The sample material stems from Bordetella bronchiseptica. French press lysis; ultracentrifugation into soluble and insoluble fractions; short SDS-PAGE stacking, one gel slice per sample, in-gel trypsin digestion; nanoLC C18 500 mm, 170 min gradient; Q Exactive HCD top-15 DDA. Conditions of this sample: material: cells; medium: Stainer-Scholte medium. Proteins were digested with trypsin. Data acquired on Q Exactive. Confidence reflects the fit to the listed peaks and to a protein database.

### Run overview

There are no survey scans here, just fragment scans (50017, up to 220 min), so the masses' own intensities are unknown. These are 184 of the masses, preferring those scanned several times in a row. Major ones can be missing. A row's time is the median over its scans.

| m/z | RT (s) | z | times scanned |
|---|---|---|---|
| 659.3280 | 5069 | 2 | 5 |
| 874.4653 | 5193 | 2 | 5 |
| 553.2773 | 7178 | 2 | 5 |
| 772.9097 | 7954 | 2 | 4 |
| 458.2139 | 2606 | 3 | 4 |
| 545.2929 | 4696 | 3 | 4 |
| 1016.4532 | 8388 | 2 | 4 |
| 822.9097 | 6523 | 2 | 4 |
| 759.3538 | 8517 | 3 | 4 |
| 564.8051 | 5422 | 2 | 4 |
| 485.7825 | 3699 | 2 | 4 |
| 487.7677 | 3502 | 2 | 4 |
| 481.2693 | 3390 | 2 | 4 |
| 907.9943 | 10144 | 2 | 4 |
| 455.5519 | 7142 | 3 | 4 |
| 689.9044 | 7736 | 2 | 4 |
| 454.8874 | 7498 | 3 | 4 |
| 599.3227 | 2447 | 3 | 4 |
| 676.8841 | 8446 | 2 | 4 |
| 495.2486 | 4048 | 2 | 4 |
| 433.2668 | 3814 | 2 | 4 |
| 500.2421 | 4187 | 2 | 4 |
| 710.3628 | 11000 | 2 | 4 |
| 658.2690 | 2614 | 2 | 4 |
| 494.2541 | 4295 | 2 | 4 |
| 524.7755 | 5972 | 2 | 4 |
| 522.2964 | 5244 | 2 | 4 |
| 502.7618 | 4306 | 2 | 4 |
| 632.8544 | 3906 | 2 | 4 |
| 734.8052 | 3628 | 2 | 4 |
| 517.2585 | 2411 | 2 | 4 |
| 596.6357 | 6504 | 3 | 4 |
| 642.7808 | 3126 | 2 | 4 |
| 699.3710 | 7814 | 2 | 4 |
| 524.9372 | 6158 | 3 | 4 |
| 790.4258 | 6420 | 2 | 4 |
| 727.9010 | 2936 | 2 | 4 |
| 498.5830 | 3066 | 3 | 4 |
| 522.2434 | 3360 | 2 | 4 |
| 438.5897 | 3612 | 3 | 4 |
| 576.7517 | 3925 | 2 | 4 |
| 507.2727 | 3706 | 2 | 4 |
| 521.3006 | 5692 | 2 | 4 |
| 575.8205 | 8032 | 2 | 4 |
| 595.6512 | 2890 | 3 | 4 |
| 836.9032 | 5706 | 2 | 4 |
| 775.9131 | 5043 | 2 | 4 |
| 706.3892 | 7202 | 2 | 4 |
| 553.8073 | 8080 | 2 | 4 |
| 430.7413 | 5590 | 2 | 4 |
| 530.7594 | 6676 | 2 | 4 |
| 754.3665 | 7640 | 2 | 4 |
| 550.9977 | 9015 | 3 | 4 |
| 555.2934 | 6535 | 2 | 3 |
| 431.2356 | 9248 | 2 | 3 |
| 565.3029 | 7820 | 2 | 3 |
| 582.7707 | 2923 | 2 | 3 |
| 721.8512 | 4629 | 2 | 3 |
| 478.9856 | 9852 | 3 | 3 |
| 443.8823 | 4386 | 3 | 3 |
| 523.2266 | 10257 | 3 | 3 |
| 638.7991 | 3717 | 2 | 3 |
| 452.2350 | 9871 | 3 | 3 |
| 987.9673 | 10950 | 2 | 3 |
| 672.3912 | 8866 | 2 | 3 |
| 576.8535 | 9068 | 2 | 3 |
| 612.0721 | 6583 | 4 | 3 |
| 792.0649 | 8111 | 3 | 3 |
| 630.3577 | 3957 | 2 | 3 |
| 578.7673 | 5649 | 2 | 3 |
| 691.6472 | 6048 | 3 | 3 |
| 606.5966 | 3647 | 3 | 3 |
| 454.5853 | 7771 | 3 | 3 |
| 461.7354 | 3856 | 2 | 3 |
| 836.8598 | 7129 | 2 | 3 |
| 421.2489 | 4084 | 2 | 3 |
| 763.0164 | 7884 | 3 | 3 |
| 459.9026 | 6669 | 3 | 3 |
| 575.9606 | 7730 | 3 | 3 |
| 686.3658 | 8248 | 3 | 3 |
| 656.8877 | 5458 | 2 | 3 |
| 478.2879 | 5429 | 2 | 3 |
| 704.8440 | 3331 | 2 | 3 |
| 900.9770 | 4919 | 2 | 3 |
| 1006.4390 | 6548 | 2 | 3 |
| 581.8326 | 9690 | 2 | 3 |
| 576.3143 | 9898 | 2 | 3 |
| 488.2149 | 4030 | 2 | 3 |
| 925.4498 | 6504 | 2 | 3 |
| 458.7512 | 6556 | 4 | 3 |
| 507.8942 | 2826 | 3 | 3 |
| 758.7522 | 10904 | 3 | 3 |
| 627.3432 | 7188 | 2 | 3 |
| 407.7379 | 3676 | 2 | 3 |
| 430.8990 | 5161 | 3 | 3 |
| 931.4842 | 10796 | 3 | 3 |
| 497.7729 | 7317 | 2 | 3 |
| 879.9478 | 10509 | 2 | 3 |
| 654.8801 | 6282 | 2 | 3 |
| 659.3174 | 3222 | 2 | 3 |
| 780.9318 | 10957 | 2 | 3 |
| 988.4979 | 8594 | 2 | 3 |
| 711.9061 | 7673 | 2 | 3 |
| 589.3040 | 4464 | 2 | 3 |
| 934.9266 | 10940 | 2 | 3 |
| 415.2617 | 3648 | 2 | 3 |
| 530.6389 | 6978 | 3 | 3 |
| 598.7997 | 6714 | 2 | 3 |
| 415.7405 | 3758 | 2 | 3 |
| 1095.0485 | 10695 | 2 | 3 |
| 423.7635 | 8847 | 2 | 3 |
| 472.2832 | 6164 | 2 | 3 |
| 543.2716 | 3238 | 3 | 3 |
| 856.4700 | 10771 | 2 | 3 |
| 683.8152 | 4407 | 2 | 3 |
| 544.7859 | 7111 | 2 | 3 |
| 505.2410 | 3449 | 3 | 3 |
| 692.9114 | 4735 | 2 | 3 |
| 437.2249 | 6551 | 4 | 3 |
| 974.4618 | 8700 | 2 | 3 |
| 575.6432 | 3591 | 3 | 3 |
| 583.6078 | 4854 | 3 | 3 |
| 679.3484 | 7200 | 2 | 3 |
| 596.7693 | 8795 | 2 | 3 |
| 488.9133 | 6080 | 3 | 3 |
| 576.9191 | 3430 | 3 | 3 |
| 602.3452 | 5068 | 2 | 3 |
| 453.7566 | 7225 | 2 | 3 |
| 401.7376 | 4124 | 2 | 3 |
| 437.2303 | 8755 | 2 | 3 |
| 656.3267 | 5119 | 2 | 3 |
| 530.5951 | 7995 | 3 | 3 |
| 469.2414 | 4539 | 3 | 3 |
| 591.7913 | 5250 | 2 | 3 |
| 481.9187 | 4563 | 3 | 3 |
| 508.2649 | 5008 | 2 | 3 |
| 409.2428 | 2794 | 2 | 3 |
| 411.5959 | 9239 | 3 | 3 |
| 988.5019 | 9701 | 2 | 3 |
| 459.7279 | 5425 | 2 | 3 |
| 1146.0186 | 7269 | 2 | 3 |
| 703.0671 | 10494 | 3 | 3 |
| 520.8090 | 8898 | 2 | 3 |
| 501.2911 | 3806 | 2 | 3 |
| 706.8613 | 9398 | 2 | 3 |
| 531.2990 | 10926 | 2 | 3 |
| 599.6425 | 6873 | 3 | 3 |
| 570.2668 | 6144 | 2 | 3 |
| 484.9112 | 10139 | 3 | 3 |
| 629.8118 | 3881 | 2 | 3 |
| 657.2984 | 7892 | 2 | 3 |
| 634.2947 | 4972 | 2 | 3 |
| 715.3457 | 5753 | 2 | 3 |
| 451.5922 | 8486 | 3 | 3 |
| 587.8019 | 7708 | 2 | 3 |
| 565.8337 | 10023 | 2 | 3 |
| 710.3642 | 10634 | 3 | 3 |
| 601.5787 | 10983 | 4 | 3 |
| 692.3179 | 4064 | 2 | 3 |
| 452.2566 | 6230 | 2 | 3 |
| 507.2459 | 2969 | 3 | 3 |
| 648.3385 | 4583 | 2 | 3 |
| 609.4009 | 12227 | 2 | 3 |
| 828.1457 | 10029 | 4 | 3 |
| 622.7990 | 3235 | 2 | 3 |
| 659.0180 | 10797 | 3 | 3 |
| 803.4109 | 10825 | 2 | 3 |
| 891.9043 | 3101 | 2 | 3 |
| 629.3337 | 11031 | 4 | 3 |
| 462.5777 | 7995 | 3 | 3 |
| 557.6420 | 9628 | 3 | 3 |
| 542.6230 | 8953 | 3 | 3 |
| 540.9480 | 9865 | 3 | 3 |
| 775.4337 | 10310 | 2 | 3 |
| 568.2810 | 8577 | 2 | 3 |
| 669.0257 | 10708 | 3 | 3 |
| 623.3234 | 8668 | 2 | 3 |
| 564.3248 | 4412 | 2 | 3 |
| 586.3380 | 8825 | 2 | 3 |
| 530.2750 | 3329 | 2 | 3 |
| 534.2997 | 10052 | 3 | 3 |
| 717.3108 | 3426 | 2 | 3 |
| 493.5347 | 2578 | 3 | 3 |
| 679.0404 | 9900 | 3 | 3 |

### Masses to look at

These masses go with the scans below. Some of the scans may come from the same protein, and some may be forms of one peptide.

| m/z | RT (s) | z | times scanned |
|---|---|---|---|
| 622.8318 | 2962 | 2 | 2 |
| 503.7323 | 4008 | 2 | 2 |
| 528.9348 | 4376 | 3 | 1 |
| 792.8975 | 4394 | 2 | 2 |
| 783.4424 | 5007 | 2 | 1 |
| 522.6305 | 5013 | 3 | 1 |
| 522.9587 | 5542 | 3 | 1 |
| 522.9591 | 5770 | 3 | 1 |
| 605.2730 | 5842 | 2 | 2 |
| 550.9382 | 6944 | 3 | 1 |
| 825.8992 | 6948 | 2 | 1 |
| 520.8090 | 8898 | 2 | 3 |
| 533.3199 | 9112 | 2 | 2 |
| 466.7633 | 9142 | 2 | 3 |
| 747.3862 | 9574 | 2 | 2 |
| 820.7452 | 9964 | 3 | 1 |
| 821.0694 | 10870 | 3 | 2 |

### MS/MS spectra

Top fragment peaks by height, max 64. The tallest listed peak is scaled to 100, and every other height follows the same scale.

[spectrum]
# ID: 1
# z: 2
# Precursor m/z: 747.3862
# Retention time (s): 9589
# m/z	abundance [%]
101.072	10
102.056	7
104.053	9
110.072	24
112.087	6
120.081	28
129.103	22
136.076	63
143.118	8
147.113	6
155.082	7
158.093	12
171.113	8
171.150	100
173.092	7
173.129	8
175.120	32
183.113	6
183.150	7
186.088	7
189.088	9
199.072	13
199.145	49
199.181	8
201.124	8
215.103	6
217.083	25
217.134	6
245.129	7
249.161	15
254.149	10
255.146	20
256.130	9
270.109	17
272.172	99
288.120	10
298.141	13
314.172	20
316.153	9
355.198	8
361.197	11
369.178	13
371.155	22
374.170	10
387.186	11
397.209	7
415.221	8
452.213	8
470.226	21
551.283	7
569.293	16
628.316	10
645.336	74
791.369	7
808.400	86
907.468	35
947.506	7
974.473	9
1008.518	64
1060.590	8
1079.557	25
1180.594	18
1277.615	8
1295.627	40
Best hit: VVDTATVYPFEPR
Confidence: high, 99%
Source protein: Protein tex (tex, A0ABR4RHD6)
Peak annotations:
ion	m/z
imm E	102.056
imm R-NH3	112.087
imm F	120.081
imm Y	136.076
internal-TA-H2O	155.082
y1-NH3	158.093
a2	171.150
internal-TA	173.092
internal-TV-CO	173.129
y1	175.120
internal-TV-H2O	183.113
internal-DT-CO	189.088
internal-DT-H2O	199.072
b2	199.145
internal-TV	201.124
internal-VD	215.103
internal-DT	217.083
internal-PF-CO	217.134
internal-PF	245.129
y2-NH3	255.146
internal-DTA-H2O	270.109
y2	272.172
internal-DTA	288.120
internal-VDT-H2O	298.141
b3	314.172
internal-VDT	316.153
internal-PFE	374.170
internal-VDTA	387.186
b4-H2O	397.209
b4	415.221
b6-H2O	569.293
y5-NH3	628.316
y5	645.336
y6-NH3	791.369
y6	808.400
y7	907.468
y8	1008.518
y9	1079.557
y10	1180.594
y11-H2O	1277.615
y11	1295.627

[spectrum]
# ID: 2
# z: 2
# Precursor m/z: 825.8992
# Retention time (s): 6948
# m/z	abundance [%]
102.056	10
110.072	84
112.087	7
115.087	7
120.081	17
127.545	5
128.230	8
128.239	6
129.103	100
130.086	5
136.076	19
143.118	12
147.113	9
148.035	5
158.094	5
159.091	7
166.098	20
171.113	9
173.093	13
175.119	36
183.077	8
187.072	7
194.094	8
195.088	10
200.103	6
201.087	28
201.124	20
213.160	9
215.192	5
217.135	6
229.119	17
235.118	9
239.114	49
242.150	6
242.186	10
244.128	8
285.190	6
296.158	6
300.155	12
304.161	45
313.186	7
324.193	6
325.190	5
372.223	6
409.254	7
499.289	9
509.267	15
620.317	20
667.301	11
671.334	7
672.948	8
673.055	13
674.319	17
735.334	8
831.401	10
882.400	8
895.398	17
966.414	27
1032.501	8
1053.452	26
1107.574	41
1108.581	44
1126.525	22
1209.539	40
Best hit: EALKGVSPSDFTDER
Confidence: high, 99%
Source protein: Protein tex (tex, A0ABR4RHD6)
Peak annotations:
ion	m/z
a1	102.056
imm R-NH3	112.087
imm F	120.081
y1-NH3	158.094
a2	173.093
y1	175.119
b2-H2O	183.077
b2	201.087
internal-GVS	244.128
internal-KGV	285.190
b3-H2O	296.158
y2	304.161
internal-KGVS	372.223
b5	499.289
y5	667.301
b13²⁺	674.319
y8	966.414
y9	1053.452
y11	1209.539

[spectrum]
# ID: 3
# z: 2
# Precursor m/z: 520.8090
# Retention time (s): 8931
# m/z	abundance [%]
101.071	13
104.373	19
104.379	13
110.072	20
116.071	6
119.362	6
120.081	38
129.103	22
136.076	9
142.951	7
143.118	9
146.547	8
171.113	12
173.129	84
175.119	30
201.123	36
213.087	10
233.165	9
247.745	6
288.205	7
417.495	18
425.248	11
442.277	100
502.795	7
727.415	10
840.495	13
Best hit: TVLGLDPGIR
Confidence: high, 99%
Source protein: Protein tex (tex, A0ABR4RHD6)
Peak annotations:
ion	m/z
internal-LG-CO	143.118
internal-LG	171.113
a2	173.129
y1	175.119
b2	201.123
internal-DP	213.087
y2	288.205
y4-NH3	425.248
y4	442.277
y7	727.415
y8	840.495

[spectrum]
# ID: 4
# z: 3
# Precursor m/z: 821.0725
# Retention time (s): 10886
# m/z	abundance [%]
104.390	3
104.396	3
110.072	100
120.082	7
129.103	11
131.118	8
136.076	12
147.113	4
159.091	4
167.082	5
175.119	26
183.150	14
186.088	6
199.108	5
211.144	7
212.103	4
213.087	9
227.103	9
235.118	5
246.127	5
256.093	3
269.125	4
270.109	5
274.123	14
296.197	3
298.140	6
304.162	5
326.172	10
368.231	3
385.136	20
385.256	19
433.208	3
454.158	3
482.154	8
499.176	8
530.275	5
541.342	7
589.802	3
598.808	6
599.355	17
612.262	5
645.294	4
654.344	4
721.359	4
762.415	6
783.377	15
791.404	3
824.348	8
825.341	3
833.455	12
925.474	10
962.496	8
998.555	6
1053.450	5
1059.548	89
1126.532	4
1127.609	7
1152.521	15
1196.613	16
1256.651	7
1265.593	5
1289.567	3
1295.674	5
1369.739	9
Best hit: IPN[Deamidated]GDNPLDASAVHPEAYPVVER
Confidence: fairly high, 95%
Source protein: Protein tex (tex, A0ABR4RHD6)
Peak annotations:
ion	m/z
imm H	110.072
imm Y	136.076
y1	175.119
a2	183.150
internal-PE-CO	199.108
b2	211.144
internal-NP	212.103
internal-PN[Deamidated]	213.087
internal-PE	227.103
internal-HP	235.118
internal-PN[Deamidated]G	270.109
internal-PVV	296.197
internal-PEA	298.140
y2	304.162
b3	326.172
internal-PN[Deamidated]GD	385.136
internal-PN[Deamidated]GDN	499.176
y9²⁺	530.275
y10-H2O²⁺	589.802
y10²⁺	598.808
y5	599.355
b6	612.262
y6	762.415
y22³⁺	783.377
y7	833.455
y17²⁺	925.474
y8	962.496
y9	1059.548
y10	1196.613
b13	1265.593
y11	1295.674

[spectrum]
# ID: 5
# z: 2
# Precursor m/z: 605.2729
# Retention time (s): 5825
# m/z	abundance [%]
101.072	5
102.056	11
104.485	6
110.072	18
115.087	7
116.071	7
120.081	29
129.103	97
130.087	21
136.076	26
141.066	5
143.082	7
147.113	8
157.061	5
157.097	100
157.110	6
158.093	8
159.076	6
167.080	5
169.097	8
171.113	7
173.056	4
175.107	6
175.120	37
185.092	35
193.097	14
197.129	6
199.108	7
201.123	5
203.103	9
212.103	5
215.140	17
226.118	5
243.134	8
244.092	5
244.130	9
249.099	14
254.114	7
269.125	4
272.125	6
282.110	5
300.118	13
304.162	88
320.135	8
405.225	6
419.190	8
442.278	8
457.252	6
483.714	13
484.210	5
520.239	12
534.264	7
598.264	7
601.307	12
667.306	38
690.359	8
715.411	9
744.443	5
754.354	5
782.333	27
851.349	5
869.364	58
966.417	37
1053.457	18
Against scan 2, the neutral mass is about 441.25 Da lighter. Shared peaks include that scan's y1, y2, y5, y8 and y9.
Best hit: GVSPSDFTDER
Confidence: high, 99%
Source protein: Protein tex (tex, A0ABR4RHD6)
Peak annotations:
ion	m/z
imm E	102.056
imm F	120.081
a2	129.103
b2	157.097
y1-H2O	157.110
y1-NH3	158.093
internal-SP-H2O	167.080
y1	175.120
internal-SP	185.092
b3-H2O	226.118
b3	244.130
internal-SPS-H2O	254.114
internal-SPS	272.125
internal-PSD-H2O	282.110
internal-PSD	300.118
y2	304.162
y3	419.190
y8²⁺	483.714
y4	520.239
y5	667.306
y6	782.333
y7-H2O	851.349
y7	869.364
y8	966.417
y9	1053.457

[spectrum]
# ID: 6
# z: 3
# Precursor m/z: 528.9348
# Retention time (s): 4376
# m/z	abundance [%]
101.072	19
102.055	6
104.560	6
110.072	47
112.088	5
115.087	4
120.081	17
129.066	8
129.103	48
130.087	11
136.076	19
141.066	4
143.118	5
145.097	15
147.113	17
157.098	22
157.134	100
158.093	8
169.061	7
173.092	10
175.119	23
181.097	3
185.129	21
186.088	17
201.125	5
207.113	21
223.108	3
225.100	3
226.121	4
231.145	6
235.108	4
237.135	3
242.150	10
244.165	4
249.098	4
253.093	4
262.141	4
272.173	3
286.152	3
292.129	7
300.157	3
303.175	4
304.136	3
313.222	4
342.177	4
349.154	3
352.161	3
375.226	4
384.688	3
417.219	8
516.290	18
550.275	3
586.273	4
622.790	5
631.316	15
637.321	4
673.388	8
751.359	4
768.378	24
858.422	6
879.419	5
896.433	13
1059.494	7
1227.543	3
Best hit: AIGVGQYQHDVNQR
Confidence: high, 99%
Source protein: Protein tex (tex, A0ABR4RHD6)
Peak annotations:
ion	m/z
imm Q	101.072
imm H	110.072
imm R-NH3	112.088
internal-GV-CO	129.103
imm Y	136.076
internal-GV	157.098
a2	157.134
y1-NH3	158.093
y1	175.119
b2	185.129
internal-GQ	186.088
internal-HD-CO	225.100
b3	242.150
internal-HD	253.093
y2-NH3	286.152
internal-QY	292.129
y2	303.175
internal-VNQ	342.177
internal-HDV	352.161
y6²⁺	384.688
y3	417.219
y4	516.290
y10²⁺	622.790
y5	631.316
y6-NH3	751.359
y6	768.378
y7-NH3	879.419
y7	896.433
y8	1059.494
y10-NH3	1227.543

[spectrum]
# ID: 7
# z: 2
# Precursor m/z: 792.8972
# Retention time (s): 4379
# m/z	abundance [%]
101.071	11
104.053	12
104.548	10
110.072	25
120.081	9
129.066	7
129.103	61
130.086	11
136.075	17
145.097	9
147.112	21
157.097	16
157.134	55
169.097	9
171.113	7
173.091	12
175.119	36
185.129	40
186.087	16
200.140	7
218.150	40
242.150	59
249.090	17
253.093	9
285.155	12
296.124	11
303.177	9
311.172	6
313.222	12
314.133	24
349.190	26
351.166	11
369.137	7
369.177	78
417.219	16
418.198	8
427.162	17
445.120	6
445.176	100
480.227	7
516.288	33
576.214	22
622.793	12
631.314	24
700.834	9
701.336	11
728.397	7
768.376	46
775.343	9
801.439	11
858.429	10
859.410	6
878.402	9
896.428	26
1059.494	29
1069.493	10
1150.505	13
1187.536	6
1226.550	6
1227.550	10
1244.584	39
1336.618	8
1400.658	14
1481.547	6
The same neutral mass as scan 6, in a different charge state and at about the same time. Recurring here: that scan's y2, y3, y4, y5, y6, y7, y8 and y10²⁺.
Best hit: AIGVGQYQHDVNQR
Confidence: high, 99%
Source protein: Protein tex (tex, A0ABR4RHD6)
Peak annotations:
ion	m/z
imm Q	101.071
imm H	110.072
internal-GV-CO	129.103
imm Y	136.075
internal-GV	157.097
a2	157.134
internal-IG	171.113
y1	175.119
b2	185.129
internal-GQ	186.087
b3	242.150
internal-HD	253.093
internal-VGQ	285.155
y2	303.177
y3	417.219
y4	516.288
y10²⁺	622.793
y5	631.314
y12²⁺	700.834
y12²⁺+i	701.336
y6	768.376
y7	896.428
y8	1059.494
b10	1069.493
y9	1187.536
y10-H2O	1226.550
y10-NH3	1227.550
y10	1244.584
y12	1400.658

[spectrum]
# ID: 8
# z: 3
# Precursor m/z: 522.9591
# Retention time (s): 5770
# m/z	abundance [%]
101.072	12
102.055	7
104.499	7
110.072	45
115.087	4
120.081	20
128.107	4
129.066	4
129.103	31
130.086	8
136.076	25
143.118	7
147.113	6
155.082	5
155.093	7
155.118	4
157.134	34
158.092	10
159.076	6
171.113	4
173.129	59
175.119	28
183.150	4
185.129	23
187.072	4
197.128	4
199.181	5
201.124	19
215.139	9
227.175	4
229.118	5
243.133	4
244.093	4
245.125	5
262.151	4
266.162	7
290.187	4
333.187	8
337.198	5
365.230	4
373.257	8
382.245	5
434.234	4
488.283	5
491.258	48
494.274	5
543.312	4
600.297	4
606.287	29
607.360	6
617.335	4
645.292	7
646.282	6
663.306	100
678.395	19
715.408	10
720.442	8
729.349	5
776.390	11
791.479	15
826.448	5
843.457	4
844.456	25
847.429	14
Best hit: HKVELIAIGN[Deamidated]GTASR
Confidence: high, 99%
Source protein: Protein tex (tex, A0ABR4RHD6)
Peak annotations:
ion	m/z
imm E	102.055
imm H	110.072
internal-IG-CO	143.118
internal-IA-CO	157.134
y1-NH3	158.092
internal-GT	159.076
internal-IG	171.113
y1	175.119
internal-IA	185.129
internal-LI-CO	199.181
internal-VE-CO	201.124
internal-EL-CO	215.139
internal-LI	227.175
internal-VE	229.118
internal-EL	243.133
y2-NH3	245.125
y2	262.151
b2	266.162
y3	333.187
b3	365.230
y4	434.234
y5	491.258
b4	494.274
y6	606.287
b5	607.360
y7-H2O	645.292
y7-NH3	646.282
y7	663.306
y14²⁺	715.408
b6	720.442
y8	776.390
b7	791.479
y9	847.429

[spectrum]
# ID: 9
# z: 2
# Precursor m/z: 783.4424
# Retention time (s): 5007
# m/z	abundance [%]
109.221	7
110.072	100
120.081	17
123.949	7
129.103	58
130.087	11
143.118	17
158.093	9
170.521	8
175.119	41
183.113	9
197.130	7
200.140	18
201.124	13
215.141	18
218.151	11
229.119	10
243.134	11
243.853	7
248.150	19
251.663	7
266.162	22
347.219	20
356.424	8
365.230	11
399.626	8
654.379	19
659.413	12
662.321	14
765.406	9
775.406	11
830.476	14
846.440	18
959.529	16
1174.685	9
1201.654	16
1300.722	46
Compared with scan 8, this peptide measures about 0.99 Da lighter. The peaks in common include that scan's b2, b3 and y1. Moved by the same mass: that scan's y7 to 662.321, y8 to 775.406, y9 to 846.440.
Best hit: HKVELIAIGNGTASR
Confidence: high, 99%
Source protein: Protein tex (tex, A0ABR4RHD6)
Peak annotations:
ion	m/z
imm H	110.072
y1-NH3	158.093
y1	175.119
internal-VE-CO	201.124
internal-EL-CO	215.141
internal-VE	229.119
internal-EL	243.134
b2-H2O	248.150
b2	266.162
b3-H2O	347.219
b3	365.230
y7	662.321
y8	775.406
y9	846.440
y10	959.529
y12	1201.654
y13	1300.722

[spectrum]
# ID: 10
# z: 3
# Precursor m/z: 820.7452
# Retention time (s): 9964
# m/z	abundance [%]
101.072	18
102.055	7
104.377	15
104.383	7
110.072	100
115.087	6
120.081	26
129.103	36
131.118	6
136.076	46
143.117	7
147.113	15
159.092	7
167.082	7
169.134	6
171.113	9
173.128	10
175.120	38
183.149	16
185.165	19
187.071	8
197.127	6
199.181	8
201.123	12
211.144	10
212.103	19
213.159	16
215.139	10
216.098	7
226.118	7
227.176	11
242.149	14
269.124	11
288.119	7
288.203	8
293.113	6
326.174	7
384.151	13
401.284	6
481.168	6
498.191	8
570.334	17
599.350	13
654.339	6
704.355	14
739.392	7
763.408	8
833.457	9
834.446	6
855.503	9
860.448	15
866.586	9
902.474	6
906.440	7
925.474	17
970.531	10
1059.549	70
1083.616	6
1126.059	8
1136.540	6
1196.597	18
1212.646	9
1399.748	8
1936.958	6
Compared with scan 4, the neutral mass is about 0.98 Da lighter. Shared peaks include scan 4's b2, y1, y5, y7, y9, y10 and y17²⁺.
Best hit: IPNGDNPLDASAVHPEAYPVVER
Confidence: fairly high, 90%
Source protein: Protein tex (tex, A0ABR4RHD6)
Peak annotations:
ion	m/z
imm E	102.055
imm H	110.072
imm Y	136.076
y1	175.120
a2	183.149
b2	211.144
internal-PNG	269.124
internal-PNGD	384.151
internal-PNGDN	498.191
y5	599.350
y7	833.457
y17²⁺	925.474
y9	1059.549
y10	1196.597

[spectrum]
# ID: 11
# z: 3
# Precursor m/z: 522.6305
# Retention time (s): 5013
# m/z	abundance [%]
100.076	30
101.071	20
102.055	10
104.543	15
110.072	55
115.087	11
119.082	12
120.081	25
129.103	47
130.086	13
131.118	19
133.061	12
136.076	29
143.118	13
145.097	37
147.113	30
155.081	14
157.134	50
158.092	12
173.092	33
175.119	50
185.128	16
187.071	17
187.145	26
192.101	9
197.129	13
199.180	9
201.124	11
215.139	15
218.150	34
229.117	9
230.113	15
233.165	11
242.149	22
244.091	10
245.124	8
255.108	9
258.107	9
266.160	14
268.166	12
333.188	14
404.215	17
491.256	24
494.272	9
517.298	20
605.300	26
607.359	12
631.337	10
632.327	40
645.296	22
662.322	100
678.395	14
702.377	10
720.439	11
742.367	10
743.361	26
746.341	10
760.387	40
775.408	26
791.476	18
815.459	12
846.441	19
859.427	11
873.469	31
Same neutral mass as scan 9, at another charge and at about the same time. Recurring here: that scan's b2, y1, y7, y8 and y9.
Best hit: HKVELIAIGNGTASR
Confidence: high, 99%
Source protein: Protein tex (tex, A0ABR4RHD6)
Peak annotations:
ion	m/z
imm E	102.055
imm H	110.072
y1-NH3	158.092
y1	175.119
internal-GTA	230.113
internal-AIG	242.149
y2-NH3	245.124
b2	266.160
y3	333.188
y5	491.256
b4	494.272
y6	605.300
b5	607.359
y7-NH3	645.296
y7	662.322
b6	720.439
y8	775.408
b7	791.476
y9	846.441

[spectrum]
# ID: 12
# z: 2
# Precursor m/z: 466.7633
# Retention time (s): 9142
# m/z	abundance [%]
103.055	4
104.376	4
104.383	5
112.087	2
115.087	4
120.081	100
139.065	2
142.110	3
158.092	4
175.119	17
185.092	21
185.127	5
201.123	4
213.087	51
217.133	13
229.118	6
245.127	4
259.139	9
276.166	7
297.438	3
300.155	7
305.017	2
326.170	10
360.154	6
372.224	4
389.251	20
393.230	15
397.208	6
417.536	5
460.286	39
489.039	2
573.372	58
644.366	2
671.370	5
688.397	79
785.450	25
Best hit: FPDLALTR
Confidence: high, 99%
Source protein: Protein tex (tex, A0ABR4RHD6)
Peak annotations:
ion	m/z
imm R-NH3	112.087
imm F	120.081
y1-NH3	158.092
y1	175.119
internal-PD-CO	185.092
internal-LA	185.127
internal-DL-CO	201.123
internal-PD	213.087
a2	217.133
internal-DL	229.118
b2	245.127
y2-NH3	259.139
y2	276.166
internal-DLA	300.155
internal-PDL	326.170
b3	360.154
y3-NH3	372.224
y3	389.251
y7²⁺	393.230
internal-PDLA	397.208
y4	460.286
y5	573.372
y6-NH3	671.370
y6	688.397
y7	785.450

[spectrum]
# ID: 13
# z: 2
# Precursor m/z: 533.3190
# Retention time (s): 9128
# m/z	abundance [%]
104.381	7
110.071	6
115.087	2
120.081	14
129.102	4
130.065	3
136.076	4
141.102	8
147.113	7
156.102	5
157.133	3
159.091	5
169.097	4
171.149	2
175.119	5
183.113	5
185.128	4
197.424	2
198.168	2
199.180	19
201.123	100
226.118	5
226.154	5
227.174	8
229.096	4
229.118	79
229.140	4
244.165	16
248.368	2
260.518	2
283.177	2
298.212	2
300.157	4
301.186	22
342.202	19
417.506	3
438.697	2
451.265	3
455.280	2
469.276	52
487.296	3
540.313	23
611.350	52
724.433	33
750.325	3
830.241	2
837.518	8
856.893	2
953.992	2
Best hit: DLLLAAPAGPK
Confidence: high, 99%
Source protein: Protein tex (tex, A0ABR4RHD6)
Peak annotations:
ion	m/z
y1-H2O	129.102
internal-AP-CO	141.102
y1	147.113
internal-LA-CO	157.133
internal-AP	169.097
internal-LA	185.128
internal-LL-CO	199.180
a2	201.123
internal-PAG	226.118
y2-H2O	226.154
internal-LL	227.174
b2	229.118
y2	244.165
y3-H2O	283.177
internal-LLA	298.212
y3	301.186
b3	342.202
b4	455.280
y5	469.276
y6	540.313
y7	611.350
y8	724.433
y9	837.518

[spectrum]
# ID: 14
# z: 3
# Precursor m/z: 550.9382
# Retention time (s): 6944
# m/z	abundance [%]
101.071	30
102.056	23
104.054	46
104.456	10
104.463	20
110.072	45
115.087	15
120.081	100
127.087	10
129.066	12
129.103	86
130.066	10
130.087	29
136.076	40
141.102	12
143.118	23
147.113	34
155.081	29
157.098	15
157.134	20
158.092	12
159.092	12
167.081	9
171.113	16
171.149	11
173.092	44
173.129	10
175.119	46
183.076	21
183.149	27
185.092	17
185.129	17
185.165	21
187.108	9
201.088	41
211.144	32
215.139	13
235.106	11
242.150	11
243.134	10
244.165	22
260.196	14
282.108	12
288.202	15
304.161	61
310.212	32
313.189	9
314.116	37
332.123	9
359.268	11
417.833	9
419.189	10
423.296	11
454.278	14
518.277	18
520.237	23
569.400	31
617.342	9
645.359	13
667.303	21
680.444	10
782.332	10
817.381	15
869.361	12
Same neutral mass as scan 2, at another charge and at about the same time. The peaks in common include scan 2's b2, y1, y2 and y5.
Best hit: EALKGVSPSDFTDER
Confidence: high, 99%
Source protein: Protein tex (tex, A0ABR4RHD6)
Peak annotations:
ion	m/z
a1	102.056
imm F	120.081
y1-NH3	158.092
a2	173.092
y1	175.119
b2-H2O	183.076
b2	201.088
y2	304.161
y3	419.189
y4	520.237
y5	667.303
y6	782.332
y7	869.361

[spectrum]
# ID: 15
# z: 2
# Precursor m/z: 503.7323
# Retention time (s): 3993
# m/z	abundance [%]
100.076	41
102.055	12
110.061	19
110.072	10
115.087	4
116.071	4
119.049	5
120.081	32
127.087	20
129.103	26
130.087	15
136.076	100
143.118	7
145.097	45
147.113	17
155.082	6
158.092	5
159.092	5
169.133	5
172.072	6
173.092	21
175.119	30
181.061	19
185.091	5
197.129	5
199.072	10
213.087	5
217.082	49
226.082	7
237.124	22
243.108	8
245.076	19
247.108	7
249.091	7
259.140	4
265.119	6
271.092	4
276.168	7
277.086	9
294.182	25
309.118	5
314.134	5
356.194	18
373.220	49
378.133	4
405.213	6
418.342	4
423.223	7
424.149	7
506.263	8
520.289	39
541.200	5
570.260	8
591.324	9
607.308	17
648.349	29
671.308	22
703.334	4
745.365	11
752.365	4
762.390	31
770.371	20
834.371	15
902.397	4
Best hit: DENGAFPTR
Confidence: high, 99%
Source protein: Protein tex (tex, A0ABR4RHD6)
Peak annotations:
ion	m/z
imm E	102.055
imm F	120.081
y1-NH3	158.092
y1	175.119
a2	217.082
internal-NGA	243.108
b2	245.076
y2-NH3	259.140
y2	276.168
y3-NH3	356.194
y3	373.220
y4	520.289
y5	591.324
y6	648.349
y7-NH3	745.365
y7	762.390

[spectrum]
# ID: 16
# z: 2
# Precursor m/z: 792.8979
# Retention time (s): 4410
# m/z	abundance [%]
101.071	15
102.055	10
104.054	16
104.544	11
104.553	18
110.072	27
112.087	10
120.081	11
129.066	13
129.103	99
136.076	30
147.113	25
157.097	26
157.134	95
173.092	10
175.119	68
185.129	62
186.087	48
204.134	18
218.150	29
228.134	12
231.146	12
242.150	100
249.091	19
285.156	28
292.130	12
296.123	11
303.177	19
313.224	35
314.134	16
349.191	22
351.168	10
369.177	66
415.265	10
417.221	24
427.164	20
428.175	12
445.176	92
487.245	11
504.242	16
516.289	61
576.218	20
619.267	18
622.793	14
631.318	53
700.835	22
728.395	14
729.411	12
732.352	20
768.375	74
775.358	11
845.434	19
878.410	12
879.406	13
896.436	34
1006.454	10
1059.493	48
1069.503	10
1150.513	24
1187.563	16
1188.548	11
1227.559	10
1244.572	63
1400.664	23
Same neutral mass as scan 6, in a different charge state. The peaks in common include scan 6's y2, y3, y4, y5, y6, y7, y8 and y10²⁺.
Best hit: AIGVGQYQHDVNQR
Confidence: high, 99%
Source protein: Protein tex (tex, A0ABR4RHD6)
Peak annotations:
ion	m/z
imm Q	101.071
imm H	110.072
imm R-NH3	112.087
internal-GV-CO	129.103
imm Y	136.076
internal-GV	157.097
a2	157.134
y1	175.119
b2	185.129
internal-GQ	186.087
b3	242.150
internal-VGQ	285.156
internal-QY	292.130
y2	303.177
y3	417.221
y4	516.289
y10²⁺	622.793
y5	631.318
y12²⁺	700.835
y6	768.375
y7-H2O	878.410
y7-NH3	879.406
y7	896.436
y8	1059.493
b10	1069.503
y9	1187.563
y10-NH3	1227.559
y10	1244.572
y12	1400.664

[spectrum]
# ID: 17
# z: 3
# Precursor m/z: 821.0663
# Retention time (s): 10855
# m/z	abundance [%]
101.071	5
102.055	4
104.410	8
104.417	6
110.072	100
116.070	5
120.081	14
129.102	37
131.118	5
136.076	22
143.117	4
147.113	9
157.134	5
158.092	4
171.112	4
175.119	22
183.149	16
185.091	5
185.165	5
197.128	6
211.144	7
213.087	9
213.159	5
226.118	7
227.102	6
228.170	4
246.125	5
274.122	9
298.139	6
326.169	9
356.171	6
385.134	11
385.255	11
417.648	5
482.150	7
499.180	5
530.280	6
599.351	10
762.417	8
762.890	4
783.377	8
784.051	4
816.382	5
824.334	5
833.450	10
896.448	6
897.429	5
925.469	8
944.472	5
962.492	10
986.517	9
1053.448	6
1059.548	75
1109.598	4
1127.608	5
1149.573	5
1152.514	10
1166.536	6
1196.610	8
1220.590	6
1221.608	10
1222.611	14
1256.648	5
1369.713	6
The same precursor as scan 4. Recurring here: that scan's y6, y7, y8, y9, y9²⁺, y10, y17²⁺ and y22³⁺.
Best hit: IPN[Deamidated]GDNPLDASAVHPEAYPVVER
Confidence: fairly high, 90%
Alternative assignments: IPNGDN[Deamidated]PLDASAVHPEAYPVVER (very low, 5%)
The fragments leave the site open.
Source protein: Protein tex (tex, A0ABR4RHD6)
Peak annotations for the first candidate:
ion	m/z
imm E	102.055
imm H	110.072
imm Y	136.076
internal-AV-CO	143.117
y1-NH3	158.092
internal-AV	171.112
y1	175.119
a2	183.149
internal-PN[Deamidated]-CO	185.091
internal-PV	197.128
b2	211.144
internal-PN[Deamidated]	213.087
internal-PE	227.102
internal-PEA	298.139
b3	326.169
internal-PN[Deamidated]GD	385.134
internal-PN[Deamidated]GDN	499.180
y9²⁺	530.280
y5	599.351
y6	762.417
y14²⁺	762.890
y22³⁺	783.377
y7	833.450
y17²⁺	925.469
y8-H2O	944.472
y8	962.492
y9	1059.548
b12	1166.536
y10	1196.610

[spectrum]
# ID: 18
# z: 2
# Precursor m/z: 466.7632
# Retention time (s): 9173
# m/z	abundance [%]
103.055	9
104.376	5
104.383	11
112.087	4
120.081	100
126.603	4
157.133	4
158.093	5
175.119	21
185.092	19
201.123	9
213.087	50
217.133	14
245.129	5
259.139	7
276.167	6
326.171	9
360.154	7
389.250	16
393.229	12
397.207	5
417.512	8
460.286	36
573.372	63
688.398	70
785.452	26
Same precursor as scan 12. Recurring here: that scan's y1, y2, y3, y4, y5, y6, y7 and y7²⁺.
Best hit: FPDLALTR
Confidence: high, 99%
Source protein: Protein tex (tex, A0ABR4RHD6)
Peak annotations:
ion	m/z
imm R-NH3	112.087
imm F	120.081
y1-NH3	158.093
y1	175.119
internal-PD-CO	185.092
internal-PD	213.087
a2	217.133
b2	245.129
y2-NH3	259.139
y2	276.167
internal-PDL	326.171
b3	360.154
y3	389.250
y7²⁺	393.229
internal-PDLA	397.207
y4	460.286
y5	573.372
y6	688.398
y7	785.452

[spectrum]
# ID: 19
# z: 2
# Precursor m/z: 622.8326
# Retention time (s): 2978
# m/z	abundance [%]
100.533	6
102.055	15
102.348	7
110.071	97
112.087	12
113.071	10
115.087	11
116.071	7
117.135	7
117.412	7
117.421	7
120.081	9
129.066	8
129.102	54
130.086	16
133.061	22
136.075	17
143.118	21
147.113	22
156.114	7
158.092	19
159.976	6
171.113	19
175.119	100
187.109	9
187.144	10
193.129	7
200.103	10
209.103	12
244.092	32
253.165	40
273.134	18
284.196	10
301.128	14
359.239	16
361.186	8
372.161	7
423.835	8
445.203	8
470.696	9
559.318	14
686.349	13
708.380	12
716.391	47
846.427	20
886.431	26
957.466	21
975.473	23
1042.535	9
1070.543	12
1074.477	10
Best hit: LRESAEAEAIR
Confidence: high, 99%
Source protein: Protein tex (tex, A0ABR4RHD6)
Peak annotations:
ion	m/z
imm E	102.055
imm R-NH3	112.087
y1-NH3	158.092
y1	175.119
b2-NH3	253.165
y3	359.239
y5	559.318
b6	686.349
y8	846.427
b8	886.431
b9	957.466
y9	975.473
b10	1070.543

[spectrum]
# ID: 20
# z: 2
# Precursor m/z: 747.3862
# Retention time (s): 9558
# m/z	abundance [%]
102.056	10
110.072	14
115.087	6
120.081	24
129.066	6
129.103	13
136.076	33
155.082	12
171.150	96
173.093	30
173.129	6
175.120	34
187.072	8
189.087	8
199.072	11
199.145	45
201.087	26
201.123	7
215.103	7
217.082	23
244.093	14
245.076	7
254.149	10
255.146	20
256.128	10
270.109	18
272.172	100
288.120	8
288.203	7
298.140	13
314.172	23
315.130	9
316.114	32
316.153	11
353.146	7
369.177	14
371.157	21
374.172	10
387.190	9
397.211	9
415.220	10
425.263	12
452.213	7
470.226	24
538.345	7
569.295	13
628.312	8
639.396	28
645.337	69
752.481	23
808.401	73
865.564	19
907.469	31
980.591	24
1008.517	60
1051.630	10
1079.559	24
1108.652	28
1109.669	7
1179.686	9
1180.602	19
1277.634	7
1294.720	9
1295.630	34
The same precursor as scan 1. Shared peaks include scan 1's y2, y5, y6, y7, y8, y9, y10 and y11.
Best hit: VVDTATVYPFEPR
Confidence: high, 99%
Source protein: Protein tex (tex, A0ABR4RHD6)
Peak annotations:
ion	m/z
imm E	102.056
imm F	120.081
imm Y	136.076
internal-TA-H2O	155.082
a2	171.150
internal-TA	173.093
internal-TV-CO	173.129
y1	175.120
internal-DT-CO	189.087
internal-DT-H2O	199.072
b2	199.145
internal-TV	201.123
internal-VD	215.103
internal-DT	217.082
y2-NH3	255.146
internal-DTA-H2O	270.109
y2	272.172
internal-DTA	288.120
internal-VDT-H2O	298.140
b3	314.172
internal-VDT	316.153
internal-PFE	374.172
internal-VDTA	387.190
b4-H2O	397.211
b4	415.220
b6-H2O	569.295
y5-NH3	628.312
y5	645.337
y6	808.401
y7	907.469
y8	1008.517
y9	1079.559
y10	1180.602
y11	1295.630
Likely co-fragmented peptide: AEDAGADLITLHLR [z=2] - b2 201.087, y2 288.203, b3 316.114, y3 425.263, y4 538.345, y5 639.396, y6 752.481, y7 865.564, y8 980.591, y9 1051.630, y10 1108.652, y11 1179.686, y12 1294.720

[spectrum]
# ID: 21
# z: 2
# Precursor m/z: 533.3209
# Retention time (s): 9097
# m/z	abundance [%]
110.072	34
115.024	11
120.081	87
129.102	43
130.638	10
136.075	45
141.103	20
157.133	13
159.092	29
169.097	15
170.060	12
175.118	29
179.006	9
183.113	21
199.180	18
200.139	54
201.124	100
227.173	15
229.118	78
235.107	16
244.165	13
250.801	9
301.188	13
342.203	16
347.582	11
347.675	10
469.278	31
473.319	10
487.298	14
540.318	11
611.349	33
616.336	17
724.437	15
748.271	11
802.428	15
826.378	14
The same precursor as scan 13. Recurring here: that scan's b2, b3, y2, y3, y5, y6, y7 and y8.
Best hit: DLLLAAPAGPK
Confidence: high, 99%
Source protein: Protein tex (tex, A0ABR4RHD6)
Peak annotations:
ion	m/z
y1-H2O	129.102
a2	201.124
b2	229.118
y2	244.165
y3	301.188
b3	342.203
y5	469.278
y6	540.318
y7	611.349
y8	724.437

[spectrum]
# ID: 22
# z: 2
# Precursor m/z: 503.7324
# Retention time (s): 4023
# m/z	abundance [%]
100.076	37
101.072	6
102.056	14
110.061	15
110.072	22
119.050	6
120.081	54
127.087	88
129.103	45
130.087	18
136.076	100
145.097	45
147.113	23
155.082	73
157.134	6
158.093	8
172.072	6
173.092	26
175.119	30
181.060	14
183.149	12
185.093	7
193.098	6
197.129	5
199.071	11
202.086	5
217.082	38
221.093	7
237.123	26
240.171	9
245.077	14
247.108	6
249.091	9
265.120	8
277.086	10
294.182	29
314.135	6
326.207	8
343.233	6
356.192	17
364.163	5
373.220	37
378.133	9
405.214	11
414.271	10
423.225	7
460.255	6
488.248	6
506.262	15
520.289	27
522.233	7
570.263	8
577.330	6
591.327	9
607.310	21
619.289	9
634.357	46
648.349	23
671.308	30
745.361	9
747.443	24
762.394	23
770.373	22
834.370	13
The same precursor as scan 15. Recurring here: that scan's b2, y1, y3, y4, y5, y6 and y7.
Best hit: DENGAFPTR
Confidence: high, 98%
Source protein: Protein tex (tex, A0ABR4RHD6)
Peak annotations:
ion	m/z
imm E	102.056
imm F	120.081
y1-NH3	158.093
y1	175.119
a2	217.082
b2	245.077
y3-NH3	356.192
y3	373.220
y4	520.289
y5	591.327
y6	648.349
y7-NH3	745.361
y7	762.394
Likely co-fragmented peptide: ATYTM[Oxidation]EFK [z=2] - y1 147.113, b2 173.092, y2 294.182, y3 423.225, y4 570.263, y5 671.308, y6 834.370

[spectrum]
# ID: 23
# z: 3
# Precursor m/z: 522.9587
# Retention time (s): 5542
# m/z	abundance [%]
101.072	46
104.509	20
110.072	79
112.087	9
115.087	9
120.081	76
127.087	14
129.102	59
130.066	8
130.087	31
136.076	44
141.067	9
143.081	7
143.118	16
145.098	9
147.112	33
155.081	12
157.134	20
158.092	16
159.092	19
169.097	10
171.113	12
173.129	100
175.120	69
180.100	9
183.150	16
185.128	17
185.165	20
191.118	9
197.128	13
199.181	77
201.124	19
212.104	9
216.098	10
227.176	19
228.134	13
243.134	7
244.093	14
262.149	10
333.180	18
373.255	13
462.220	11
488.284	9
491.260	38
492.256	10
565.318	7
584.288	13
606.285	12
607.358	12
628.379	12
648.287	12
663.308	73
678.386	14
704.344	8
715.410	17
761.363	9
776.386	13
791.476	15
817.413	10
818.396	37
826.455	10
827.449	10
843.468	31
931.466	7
The same precursor as scan 8, but 4 min earlier. The peaks in common include that scan's b7, y1, y2, y5, y6, y7, y8 and y14²⁺.
Best hit: HKVELIAIGN[Deamidated]GTASR
Confidence: high, 99%
Source protein: Protein tex (tex, A0ABR4RHD6)
Peak annotations:
ion	m/z
imm H	110.072
imm R-NH3	112.087
y1-NH3	158.092
y1	175.120
y2	262.149
y5	491.260
y6	606.285
b5	607.358
y7	663.308
y14²⁺	715.410
y8	776.386
b7	791.476

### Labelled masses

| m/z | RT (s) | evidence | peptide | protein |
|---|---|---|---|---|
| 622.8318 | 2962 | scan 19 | LRESAEAEAIR | tex |
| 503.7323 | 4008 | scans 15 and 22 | DENGAFPTR | tex |
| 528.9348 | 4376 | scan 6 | AIGVGQYQHDVNQR | tex |
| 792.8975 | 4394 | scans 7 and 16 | AIGVGQYQHDVNQR | tex |
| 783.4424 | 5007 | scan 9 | HKVELIAIGNGTASR | tex |
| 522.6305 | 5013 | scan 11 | HKVELIAIGNGTASR | tex |
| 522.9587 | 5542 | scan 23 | HKVELIAIGN[Deamidated]GTASR | tex |
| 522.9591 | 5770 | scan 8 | HKVELIAIGN[Deamidated]GTASR | tex |
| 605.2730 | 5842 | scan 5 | GVSPSDFTDER | tex |
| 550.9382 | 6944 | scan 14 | EALKGVSPSDFTDER | tex |
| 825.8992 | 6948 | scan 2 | EALKGVSPSDFTDER | tex |
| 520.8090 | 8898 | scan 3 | TVLGLDPGIR | tex |
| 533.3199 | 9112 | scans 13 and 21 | DLLLAAPAGPK | tex |
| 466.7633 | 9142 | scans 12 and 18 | FPDLALTR | tex |
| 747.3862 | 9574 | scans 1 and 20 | VVDTATVYPFEPR | tex |
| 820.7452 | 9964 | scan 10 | IPNGDNPLDASAVHPEAYPVVER | tex |
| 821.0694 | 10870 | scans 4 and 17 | IPN[Deamidated]GDNPLDASAVHPEAYPVVER | tex |

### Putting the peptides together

- Scans 1, 2, 3, 4, 5, 6, 7, 8, 9, 10, 11, 12, 13, 14, 15, 16, 17, 18, 19, 20, 21, 22 and 23: 11 peptides of Protein tex (tex, A0ABR4RHD6). These scans cover residues 325-335, 343-363, 377-389, 406-420, 433-440, 492-505, 553-561, 584-606 and 623-637 of its 800 residues.